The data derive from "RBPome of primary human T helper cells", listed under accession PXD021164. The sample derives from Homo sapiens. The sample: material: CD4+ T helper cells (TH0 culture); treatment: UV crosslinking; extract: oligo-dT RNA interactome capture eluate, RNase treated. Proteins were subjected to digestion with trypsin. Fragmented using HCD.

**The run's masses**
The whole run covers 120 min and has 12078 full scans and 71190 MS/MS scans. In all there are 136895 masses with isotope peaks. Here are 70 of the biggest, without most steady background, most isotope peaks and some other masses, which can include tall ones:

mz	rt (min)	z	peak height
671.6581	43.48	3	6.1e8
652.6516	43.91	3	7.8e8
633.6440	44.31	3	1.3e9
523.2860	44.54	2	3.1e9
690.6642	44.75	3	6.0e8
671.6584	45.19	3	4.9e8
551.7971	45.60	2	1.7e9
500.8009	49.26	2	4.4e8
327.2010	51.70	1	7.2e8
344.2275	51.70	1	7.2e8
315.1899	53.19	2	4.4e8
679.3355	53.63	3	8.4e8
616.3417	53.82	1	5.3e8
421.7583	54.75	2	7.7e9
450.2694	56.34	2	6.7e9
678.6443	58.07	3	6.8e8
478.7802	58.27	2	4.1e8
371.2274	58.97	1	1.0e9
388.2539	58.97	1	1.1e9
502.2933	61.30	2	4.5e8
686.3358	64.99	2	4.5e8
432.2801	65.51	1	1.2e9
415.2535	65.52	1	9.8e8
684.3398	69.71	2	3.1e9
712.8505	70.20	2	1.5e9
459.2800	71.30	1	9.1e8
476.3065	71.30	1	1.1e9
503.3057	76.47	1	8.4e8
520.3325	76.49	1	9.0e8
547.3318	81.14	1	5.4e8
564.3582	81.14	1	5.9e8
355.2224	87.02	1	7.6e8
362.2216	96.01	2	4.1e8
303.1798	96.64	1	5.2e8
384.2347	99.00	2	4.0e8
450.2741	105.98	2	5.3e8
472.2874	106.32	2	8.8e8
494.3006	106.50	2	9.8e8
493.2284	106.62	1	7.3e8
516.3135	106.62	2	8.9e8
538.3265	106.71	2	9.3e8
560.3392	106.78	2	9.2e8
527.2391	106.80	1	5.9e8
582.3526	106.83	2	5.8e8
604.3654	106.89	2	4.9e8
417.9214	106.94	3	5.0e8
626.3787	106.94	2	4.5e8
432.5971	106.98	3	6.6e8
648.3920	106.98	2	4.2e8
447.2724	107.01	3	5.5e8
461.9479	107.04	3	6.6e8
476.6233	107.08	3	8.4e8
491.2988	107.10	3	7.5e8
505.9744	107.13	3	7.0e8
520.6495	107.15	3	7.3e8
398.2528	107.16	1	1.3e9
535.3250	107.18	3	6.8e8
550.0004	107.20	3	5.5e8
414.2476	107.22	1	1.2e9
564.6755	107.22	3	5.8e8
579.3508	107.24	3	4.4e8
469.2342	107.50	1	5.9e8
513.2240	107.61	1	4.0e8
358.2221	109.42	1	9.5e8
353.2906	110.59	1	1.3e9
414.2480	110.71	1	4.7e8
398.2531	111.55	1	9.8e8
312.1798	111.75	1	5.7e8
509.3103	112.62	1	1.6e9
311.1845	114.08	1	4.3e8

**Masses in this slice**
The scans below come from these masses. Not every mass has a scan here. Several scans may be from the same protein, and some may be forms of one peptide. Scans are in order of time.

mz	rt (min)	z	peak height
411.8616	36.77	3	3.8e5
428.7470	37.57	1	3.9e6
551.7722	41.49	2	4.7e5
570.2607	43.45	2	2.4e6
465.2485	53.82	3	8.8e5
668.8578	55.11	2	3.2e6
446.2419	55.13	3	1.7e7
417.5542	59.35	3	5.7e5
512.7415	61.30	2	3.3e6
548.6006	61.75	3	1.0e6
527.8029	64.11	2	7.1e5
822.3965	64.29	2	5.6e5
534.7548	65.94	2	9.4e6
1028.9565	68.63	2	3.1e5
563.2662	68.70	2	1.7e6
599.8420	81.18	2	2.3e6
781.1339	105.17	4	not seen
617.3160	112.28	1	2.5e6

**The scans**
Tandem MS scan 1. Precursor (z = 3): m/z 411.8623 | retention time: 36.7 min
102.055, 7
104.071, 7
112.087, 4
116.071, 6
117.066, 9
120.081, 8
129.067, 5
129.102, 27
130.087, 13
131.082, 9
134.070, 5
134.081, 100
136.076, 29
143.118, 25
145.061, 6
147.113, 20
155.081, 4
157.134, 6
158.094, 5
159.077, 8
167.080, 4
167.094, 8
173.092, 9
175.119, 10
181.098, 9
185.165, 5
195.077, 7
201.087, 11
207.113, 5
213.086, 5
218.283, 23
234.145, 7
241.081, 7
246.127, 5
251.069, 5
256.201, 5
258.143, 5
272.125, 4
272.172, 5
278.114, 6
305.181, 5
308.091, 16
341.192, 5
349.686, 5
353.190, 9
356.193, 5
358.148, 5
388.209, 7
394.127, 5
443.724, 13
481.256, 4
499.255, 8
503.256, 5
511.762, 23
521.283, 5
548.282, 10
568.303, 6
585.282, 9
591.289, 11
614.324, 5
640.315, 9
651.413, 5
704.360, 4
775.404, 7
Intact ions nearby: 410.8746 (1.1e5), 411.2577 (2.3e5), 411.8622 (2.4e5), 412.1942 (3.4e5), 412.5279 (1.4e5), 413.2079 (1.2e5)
Proposed peptide: EEAEALYH[Carbamidomethyl]SK
Match confidence: likely
Fragment ions:
imm. Y 136.076
y1-H2O 129.102
y1 147.113
y7-H2O^2 443.724
y1-NH3 130.087
y4 591.289
y6 775.404
a1 102.055
y2 234.145
y6^2 388.209
b2-H2O 241.081

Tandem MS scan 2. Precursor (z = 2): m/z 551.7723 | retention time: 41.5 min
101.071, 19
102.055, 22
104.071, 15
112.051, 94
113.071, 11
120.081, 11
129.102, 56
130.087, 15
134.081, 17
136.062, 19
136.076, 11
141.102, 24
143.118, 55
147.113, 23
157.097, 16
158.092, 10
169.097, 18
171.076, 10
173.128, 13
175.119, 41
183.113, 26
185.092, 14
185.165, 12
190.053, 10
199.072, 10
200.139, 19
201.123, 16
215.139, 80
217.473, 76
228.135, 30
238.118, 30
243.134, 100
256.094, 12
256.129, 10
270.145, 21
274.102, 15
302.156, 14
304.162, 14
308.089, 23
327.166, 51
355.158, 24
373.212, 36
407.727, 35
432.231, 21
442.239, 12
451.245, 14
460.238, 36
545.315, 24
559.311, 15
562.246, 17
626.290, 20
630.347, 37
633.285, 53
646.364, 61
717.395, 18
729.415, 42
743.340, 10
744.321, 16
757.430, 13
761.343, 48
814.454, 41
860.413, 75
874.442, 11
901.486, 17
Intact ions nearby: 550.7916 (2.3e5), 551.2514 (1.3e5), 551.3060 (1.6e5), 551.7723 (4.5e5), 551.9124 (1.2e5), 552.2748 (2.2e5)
Proposed peptide: LEVQAEEER
Match confidence: confident
Fragment ions:
b2 243.134
a2 215.139
y7 860.413
y5 633.285
y6 761.343
y1 175.119
imm. E 102.055
imm. Q 101.071
y4 562.246
y6-NH3 744.321
y2 304.162
y6-H2O 743.340
y1-NH3 158.092

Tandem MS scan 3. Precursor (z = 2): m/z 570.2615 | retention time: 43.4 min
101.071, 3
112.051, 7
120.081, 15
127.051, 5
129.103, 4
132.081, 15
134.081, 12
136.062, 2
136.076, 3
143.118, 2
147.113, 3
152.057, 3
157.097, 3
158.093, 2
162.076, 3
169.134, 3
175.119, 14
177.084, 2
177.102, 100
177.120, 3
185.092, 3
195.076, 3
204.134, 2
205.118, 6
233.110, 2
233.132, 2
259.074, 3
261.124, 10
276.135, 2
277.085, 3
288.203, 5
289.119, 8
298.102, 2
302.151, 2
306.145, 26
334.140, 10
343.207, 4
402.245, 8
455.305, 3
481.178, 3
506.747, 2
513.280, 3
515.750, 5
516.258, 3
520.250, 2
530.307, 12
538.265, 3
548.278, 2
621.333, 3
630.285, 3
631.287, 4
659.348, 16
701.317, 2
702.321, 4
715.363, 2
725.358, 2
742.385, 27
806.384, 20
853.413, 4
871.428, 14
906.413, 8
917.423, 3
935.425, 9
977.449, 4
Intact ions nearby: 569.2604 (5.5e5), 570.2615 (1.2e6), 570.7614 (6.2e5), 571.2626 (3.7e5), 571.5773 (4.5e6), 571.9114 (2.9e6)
Proposed peptide: [Carbamidomethyl]-FEM[Oxidation]EQNLR
Match confidence: probable
Fragment ions:
a1 177.102
y6-CH4SO 742.385
a2 306.145
y6 806.384
y5 659.348
imm. F 120.081
y7-CH4SO 871.428
y1 175.119
y4 530.307
b2 334.140
y7 935.425
y3 402.245
y2 288.203
y4-NH3 513.280
y7-H2O 917.423
imm. Q 101.071
b3 481.178
EM[Oxidation] internal 277.085
prec-CH4SO^2 538.265
EM[Oxidation]-H2O internal 259.074
y1-NH3 158.093

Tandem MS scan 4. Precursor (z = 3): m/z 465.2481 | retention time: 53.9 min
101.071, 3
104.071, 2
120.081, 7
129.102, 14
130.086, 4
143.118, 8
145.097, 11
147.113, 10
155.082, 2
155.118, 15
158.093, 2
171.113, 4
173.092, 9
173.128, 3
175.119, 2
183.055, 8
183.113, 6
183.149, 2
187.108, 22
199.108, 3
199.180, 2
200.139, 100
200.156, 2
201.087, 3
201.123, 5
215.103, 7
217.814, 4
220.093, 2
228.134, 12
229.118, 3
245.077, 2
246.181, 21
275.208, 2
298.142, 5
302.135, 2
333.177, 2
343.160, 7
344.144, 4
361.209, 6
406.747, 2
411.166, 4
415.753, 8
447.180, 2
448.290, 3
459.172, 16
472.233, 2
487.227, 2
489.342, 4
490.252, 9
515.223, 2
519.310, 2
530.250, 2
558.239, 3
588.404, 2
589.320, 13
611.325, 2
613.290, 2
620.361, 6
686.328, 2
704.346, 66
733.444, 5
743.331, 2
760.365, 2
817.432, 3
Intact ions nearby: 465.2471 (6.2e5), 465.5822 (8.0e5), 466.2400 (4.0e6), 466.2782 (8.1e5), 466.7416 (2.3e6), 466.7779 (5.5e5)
Proposed peptide: TAAE[Carbamidomethyl]NDFVTLKK
Match confidence: unlikely
Runners-up: TAAEND[Carbamidomethyl]FVTLKK (unlikely)
Same sequence; the site is what is uncertain.
Fragment ions for the first candidate:
y1-H2O 129.102
a2 145.097
y1 147.113
b2 173.092
imm. F 120.081
y1-NH3 130.086
y4 489.342
y2 275.208
y10^2 611.325
y5 588.404
b2-H2O 155.082

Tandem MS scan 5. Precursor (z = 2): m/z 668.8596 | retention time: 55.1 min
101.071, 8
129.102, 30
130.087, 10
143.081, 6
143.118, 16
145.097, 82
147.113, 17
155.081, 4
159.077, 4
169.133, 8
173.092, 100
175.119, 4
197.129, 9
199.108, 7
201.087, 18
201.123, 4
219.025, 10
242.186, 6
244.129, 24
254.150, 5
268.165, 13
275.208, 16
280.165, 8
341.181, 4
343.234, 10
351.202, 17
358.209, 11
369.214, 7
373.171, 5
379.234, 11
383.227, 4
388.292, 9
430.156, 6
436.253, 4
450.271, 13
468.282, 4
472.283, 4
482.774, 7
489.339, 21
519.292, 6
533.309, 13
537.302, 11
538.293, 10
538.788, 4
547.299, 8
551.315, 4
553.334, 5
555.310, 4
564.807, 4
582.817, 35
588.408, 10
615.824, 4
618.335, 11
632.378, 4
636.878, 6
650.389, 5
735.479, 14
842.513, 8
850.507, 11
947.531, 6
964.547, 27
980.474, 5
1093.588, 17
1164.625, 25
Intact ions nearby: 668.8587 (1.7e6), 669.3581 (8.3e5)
Proposed peptide: TAAENDFVTLKK
Match confidence: confident
Fragment ions:
b2 173.092
a2 145.097
y10^2 582.817
y1-H2O 129.102
y8 964.547
y10 1164.625
b3 244.129
y4 489.339
AE internal 201.087
y1 147.113
y9 1093.588
y2 275.208
y6 735.479
y7 850.507
y11^2 618.335
y9-H2O^2 538.293
y1-NH3 130.087
y5 588.408
TLK internal 343.234
y3 388.292
y9^2 547.299
y8^2 482.774
AEND internal 430.156
AA internal 143.081
LK internal 242.186
b4 373.171
VT internal 201.123
y9-NH3^2 538.788
b2-H2O 155.081

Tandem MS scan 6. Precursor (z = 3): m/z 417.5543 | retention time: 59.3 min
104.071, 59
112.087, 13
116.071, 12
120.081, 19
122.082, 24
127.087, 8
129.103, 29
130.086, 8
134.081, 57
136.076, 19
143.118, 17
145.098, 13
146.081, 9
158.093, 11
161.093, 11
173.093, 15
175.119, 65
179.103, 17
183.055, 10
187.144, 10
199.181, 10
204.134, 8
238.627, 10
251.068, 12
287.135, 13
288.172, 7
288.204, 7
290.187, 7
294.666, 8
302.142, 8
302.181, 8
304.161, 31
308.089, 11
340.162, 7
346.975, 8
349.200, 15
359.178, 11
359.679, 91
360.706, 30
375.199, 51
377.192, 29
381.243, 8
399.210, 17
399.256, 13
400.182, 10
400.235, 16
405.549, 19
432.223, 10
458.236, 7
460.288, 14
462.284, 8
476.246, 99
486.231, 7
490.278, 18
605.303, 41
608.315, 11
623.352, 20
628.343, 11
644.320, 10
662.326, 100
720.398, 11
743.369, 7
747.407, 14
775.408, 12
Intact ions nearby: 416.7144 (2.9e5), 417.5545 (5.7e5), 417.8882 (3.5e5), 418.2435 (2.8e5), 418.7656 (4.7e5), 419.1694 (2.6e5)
Proposed peptide: [Carbamidomethyl]-RYLDGLTAER
Match confidence: likely
Fragment ions:
b5 662.326
y4 476.246
y1 175.119
y3 375.199
b4 605.303
y2 304.161
b2 377.192
imm. Y 136.076
b3 490.278
TA internal 173.093
a2 349.200
TA-CO internal 145.098
y2-NH3 287.135
imm. R-NH3 112.087
b6 775.408
y1-NH3 158.093
y6-H2O 628.343
b2-H2O 359.178
b5-H2O 644.320
y4^2 238.627
a3 462.284
y7-H2O 743.369
y4-H2O 458.236

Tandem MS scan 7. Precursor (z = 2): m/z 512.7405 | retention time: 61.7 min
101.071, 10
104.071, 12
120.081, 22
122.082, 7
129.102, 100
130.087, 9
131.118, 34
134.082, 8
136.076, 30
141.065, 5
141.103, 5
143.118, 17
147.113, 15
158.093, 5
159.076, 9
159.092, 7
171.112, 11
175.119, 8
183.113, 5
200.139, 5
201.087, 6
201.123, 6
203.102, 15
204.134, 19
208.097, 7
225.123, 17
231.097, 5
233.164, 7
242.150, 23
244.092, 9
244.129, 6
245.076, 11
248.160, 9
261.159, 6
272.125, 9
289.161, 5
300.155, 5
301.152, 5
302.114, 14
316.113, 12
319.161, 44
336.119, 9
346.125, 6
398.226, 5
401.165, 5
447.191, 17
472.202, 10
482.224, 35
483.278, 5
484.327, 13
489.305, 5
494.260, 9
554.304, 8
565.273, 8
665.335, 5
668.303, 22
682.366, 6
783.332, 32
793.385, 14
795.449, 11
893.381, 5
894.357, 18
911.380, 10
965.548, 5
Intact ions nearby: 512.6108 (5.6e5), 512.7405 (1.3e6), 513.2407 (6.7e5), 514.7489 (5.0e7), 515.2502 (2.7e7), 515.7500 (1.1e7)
Proposed peptide: IQDWYD[Carbamidomethyl]K
Match confidence: likely
Fragment ions:
y1-H2O 129.102
y2 319.161
y3 482.224
y5 783.332
imm. Y 136.076
b2 242.150
y4 668.303
y6-NH3 894.357
b2-NH3 225.123
y6-H2O^2 447.191
y1 147.113
imm. Q 101.071
y1-NH3 130.087
imm. W 159.092
y2-H2O 301.152
y6-H2O 893.381

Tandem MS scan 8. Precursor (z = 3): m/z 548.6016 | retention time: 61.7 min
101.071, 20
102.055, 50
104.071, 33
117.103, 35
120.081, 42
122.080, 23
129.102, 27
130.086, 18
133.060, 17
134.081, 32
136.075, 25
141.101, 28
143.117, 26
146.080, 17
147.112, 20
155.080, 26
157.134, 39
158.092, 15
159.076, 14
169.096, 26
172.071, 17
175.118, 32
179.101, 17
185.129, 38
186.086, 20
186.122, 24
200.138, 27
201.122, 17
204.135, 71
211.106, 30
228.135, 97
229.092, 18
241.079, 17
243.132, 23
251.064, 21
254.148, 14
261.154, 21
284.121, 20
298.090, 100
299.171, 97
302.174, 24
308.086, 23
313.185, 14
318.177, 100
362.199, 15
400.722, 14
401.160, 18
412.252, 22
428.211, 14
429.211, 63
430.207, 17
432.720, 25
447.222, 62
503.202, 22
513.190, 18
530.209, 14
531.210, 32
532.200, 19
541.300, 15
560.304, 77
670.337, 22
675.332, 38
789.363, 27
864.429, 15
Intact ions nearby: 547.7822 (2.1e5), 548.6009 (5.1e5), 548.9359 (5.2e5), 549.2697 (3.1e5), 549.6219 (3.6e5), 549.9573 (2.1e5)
Proposed peptide: VQALEEANNDLE[Carbamidomethyl]NK
Match confidence: likely
Fragment ions:
b2 228.135
b3 299.171
y4 560.304
y3-H2O 429.211
y3 447.222
imm. E 102.055
y5 675.332
b2-NH3 211.106
y1-H2O 129.102
a2 200.138
y6 789.363
b6 670.337
b4 412.252
y2 261.154
imm. Q 101.071
y1 147.112
y1-NH3 130.086
b5 541.300
QAL internal 313.185

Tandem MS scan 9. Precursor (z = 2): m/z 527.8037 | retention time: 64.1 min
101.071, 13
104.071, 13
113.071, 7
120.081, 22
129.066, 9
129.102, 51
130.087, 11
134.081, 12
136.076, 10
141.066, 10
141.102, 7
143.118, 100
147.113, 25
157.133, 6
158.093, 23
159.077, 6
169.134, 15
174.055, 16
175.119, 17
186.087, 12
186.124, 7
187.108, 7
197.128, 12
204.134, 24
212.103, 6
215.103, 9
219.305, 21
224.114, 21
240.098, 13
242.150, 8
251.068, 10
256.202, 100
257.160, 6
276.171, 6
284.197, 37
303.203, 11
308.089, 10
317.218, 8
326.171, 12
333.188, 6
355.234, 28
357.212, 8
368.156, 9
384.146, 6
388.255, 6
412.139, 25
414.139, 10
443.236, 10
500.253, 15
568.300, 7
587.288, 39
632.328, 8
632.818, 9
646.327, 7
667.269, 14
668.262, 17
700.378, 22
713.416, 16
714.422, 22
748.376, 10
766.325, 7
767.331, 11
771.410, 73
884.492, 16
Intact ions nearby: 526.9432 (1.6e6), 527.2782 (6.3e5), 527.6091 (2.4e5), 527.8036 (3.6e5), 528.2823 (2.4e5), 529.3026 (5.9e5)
Proposed peptide: [Carbamidomethyl]-LLALSGPGGGR
Match confidence: likely
Fragment ions:
a2 256.202
a1 143.118
y9 771.410
y7 587.288
b2 284.197
b3 355.234
y1-NH3 158.093
y8 700.378
y1 175.119
y10 884.492
y6 500.253
y5 443.236
GPG internal 212.103

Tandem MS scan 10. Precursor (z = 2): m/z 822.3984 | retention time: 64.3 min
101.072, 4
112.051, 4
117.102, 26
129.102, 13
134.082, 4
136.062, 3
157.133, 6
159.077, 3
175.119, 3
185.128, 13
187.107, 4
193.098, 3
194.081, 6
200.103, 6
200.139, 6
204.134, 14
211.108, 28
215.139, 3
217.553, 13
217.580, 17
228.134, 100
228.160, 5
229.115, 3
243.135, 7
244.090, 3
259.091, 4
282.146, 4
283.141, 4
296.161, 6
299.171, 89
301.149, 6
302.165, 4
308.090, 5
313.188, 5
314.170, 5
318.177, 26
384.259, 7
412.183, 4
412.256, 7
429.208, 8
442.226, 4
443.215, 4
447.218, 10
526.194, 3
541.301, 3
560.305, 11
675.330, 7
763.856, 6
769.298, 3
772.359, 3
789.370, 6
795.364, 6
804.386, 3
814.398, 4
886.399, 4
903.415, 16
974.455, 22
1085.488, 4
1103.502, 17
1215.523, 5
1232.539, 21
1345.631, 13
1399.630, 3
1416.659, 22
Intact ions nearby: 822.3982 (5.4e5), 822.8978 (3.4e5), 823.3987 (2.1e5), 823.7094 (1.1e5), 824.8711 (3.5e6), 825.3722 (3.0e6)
Proposed peptide: unknown

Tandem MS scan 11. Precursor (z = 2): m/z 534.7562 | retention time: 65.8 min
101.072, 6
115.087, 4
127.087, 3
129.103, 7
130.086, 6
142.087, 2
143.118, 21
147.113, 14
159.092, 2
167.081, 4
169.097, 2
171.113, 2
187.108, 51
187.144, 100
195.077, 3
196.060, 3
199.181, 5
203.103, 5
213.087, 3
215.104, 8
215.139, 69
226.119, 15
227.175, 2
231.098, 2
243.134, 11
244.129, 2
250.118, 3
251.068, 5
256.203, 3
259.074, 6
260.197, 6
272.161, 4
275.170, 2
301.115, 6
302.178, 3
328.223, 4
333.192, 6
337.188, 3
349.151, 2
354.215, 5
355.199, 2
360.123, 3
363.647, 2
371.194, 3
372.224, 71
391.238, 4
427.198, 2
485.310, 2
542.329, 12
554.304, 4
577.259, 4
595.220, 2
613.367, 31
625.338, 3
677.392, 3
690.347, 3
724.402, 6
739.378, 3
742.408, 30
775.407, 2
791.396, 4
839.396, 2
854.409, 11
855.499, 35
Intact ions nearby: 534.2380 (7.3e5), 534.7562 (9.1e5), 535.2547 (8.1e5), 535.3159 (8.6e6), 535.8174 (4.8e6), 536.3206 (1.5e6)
Proposed peptide: DVDNAYMIK
Match confidence: confident
Fragment ions:
a2 187.108
y1 147.113
y7 854.409
b2 215.104
y1-H2O 129.103
y1-NH3 130.086
y2 260.197
y3 391.238
y4 554.304
y6 739.378
y5 625.338

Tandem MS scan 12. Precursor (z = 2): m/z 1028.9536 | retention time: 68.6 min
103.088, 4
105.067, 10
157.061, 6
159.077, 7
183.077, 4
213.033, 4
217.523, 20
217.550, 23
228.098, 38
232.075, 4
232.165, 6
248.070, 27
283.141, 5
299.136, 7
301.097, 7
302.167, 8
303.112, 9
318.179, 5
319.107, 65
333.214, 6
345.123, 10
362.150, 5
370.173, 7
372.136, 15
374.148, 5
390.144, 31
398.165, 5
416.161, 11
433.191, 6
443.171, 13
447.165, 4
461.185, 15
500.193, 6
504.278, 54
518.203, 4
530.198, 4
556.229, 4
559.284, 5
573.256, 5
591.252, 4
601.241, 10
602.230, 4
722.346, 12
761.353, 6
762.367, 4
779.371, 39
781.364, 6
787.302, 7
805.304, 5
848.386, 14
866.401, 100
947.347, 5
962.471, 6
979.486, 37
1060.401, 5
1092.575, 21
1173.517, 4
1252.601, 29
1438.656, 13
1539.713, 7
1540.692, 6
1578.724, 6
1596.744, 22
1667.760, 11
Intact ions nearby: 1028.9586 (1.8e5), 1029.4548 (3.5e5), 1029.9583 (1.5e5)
Proposed peptide: SC[Carbamidomethyl]AAAGTEC[Carbamidomethyl]LISGWGNTKSS
Match confidence: probable
Fragment ions:
b3 319.107
y7 779.371
b4 390.144
b2 248.070
y15 1596.744
b5 461.185
b4-H2O 372.136
y13 1438.656
b5-H2O 443.171
y16 1667.760
b7-H2O 601.241
C[Carbamidomethyl]AA internal 303.112
b3-H2O 301.097
y14 1539.713
y7-H2O 761.353
b6-H2O 500.193
y15-H2O 1578.724
C[Carbamidomethyl]AAA internal 374.148
a4 362.150
b6 518.203

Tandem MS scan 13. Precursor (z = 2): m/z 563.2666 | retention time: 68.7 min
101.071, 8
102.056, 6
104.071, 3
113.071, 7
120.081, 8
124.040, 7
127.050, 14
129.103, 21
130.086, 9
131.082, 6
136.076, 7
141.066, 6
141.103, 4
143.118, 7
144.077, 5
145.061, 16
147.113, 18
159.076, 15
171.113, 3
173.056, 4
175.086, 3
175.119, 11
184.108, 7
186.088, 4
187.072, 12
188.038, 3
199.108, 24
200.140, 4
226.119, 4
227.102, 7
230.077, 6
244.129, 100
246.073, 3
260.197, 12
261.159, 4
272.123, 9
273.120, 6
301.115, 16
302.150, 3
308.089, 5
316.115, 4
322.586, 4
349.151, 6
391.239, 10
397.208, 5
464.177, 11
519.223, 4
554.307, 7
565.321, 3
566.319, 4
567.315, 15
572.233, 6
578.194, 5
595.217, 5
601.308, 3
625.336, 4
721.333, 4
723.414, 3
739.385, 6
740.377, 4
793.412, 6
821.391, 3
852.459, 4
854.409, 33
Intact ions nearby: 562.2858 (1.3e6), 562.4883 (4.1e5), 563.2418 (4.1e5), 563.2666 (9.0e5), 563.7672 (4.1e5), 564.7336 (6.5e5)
Compared with scan 11, this peptide measures about 57.02 Da heavier. Recurring here: scan 11's y1, y2, y3, y4, y5, y6 and y7. Shifted by that mass: scan 11's b2 to 272.123.
Proposed peptide: [Carbamidomethyl]-DVDNAYMIK
Match confidence: likely
Runners-up: D[Carbamidomethyl]VDNAYMIK (unlikely)
Same sequence; the site is what is uncertain.
Fragment ions for the first candidate:
a2 244.129
y7 854.409
y1-H2O 129.103
y1 147.113
DNA internal 301.115
a1 145.061
y2 260.197
DNAY internal 464.177
y3 391.239
y1-NH3 130.086
b2 272.123
y4 554.307
imm. Y 136.076
y6 739.385
DN internal 230.077
NAY internal 349.151
b5 572.233
NA internal 186.088
y5 625.336
b1 173.056

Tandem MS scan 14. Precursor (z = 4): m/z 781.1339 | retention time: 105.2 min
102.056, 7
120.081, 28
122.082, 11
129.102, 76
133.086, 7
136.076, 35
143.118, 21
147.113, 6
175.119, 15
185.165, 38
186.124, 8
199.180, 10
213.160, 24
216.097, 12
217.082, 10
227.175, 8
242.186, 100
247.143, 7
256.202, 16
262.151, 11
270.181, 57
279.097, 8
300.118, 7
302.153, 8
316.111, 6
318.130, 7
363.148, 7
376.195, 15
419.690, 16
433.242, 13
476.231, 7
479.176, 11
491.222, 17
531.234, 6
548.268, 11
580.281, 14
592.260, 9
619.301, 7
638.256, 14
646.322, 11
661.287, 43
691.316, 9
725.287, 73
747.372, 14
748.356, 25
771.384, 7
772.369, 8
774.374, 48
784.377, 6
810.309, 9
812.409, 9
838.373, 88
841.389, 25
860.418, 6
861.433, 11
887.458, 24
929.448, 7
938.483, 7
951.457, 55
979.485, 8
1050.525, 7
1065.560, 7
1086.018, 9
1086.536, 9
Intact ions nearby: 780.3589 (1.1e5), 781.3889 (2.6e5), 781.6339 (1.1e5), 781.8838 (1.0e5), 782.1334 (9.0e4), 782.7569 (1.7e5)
Proposed peptide: [Carbamidomethyl]-VLYDAEISQIHQSVTDTNVILSM[Oxidation]DNSR
Match confidence: likely
Fragment ions:
a2 242.186
y7 838.373
a1 129.102
y6 725.287
b2 270.181
y8 951.457
y7-CH4SO 774.374
y6-CH4SO 661.287
VI-CO internal 185.165
imm. Y 136.076
b6 748.356
y8-CH4SO 887.458
VI internal 213.160
y4 491.222
y7^2 419.690
y1 175.119
y3 376.195
y5 638.256
b3 433.242
SQ internal 216.097
b4 548.268
b7 861.433
YDAE internal 479.176
y2 262.151
IL-CO internal 199.180
TD internal 217.082
b14-NH3^2 812.409
YD internal 279.097
IL internal 227.175
b17^2 979.485
b13^2 771.384
imm. E 102.056
TDT-H2O internal 300.118
TDT internal 318.130
y6^2 363.148
y8^2 476.231
y9 1050.525
b5 619.301

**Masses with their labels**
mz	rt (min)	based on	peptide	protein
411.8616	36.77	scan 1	EEAEALYH[Carbamidomethyl]SK (uncertain)	KRT2 (or a close relative), a contaminant, if the peptide is right
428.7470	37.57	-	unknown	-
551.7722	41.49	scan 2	LEVQAEEER	PNN
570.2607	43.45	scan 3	[Carbamidomethyl]-FEM[Oxidation]EQNLR	KRT9 (or a close relative), a contaminant
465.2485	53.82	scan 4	TAAE[Carbamidomethyl]NDFVTLKK (only a guess)	KRT2 (or a close relative), a contaminant, if the peptide is right
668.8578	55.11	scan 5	TAAENDFVTLKK	KRT2 (or a close relative), a contaminant
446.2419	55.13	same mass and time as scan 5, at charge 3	TAAENDFVTLKK	KRT2 (or a close relative), a contaminant
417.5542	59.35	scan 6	[Carbamidomethyl]-RYLDGLTAER (uncertain)	KRT2 (or a close relative), a contaminant, if the peptide is right
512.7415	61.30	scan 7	IQDWYD[Carbamidomethyl]K (uncertain)	KRT9 (or a close relative), a contaminant, if the peptide is right
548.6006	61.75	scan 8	VQALEEANNDLE[Carbamidomethyl]NK (uncertain)	KRT9 (or a close relative), a contaminant, if the peptide is right
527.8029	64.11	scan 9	[Carbamidomethyl]-LLALSGPGGGR (uncertain)	PNN, if the peptide is right
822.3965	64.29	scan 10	unknown	-
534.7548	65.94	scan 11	DVDNAYMIK	KRT2 (or a close relative), a contaminant
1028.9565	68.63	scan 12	SC[Carbamidomethyl]AAAGTEC[Carbamidomethyl]LISGWGNTKSS	Trypsin (P00761) of Sus scrofa, a contaminant
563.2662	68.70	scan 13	[Carbamidomethyl]-DVDNAYMIK (site uncertain)	KRT2 (or a close relative), a contaminant
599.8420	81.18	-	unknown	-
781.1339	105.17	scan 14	[Carbamidomethyl]-VLYDAEISQIHQSVTDTNVILSM[Oxidation]DNSR (uncertain)	KRT2 (or a close relative), a contaminant, if the peptide is right
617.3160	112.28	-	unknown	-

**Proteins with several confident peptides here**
- Scans 5, 11 and 13: 2 peptides of Keratin, type II cytoskeletal 2 epidermal (KRT2, P35908), a common contaminant. These scans cover residues 276-296 of its 639 residues. Scans 1, 4, 6 and 14 may belong here too.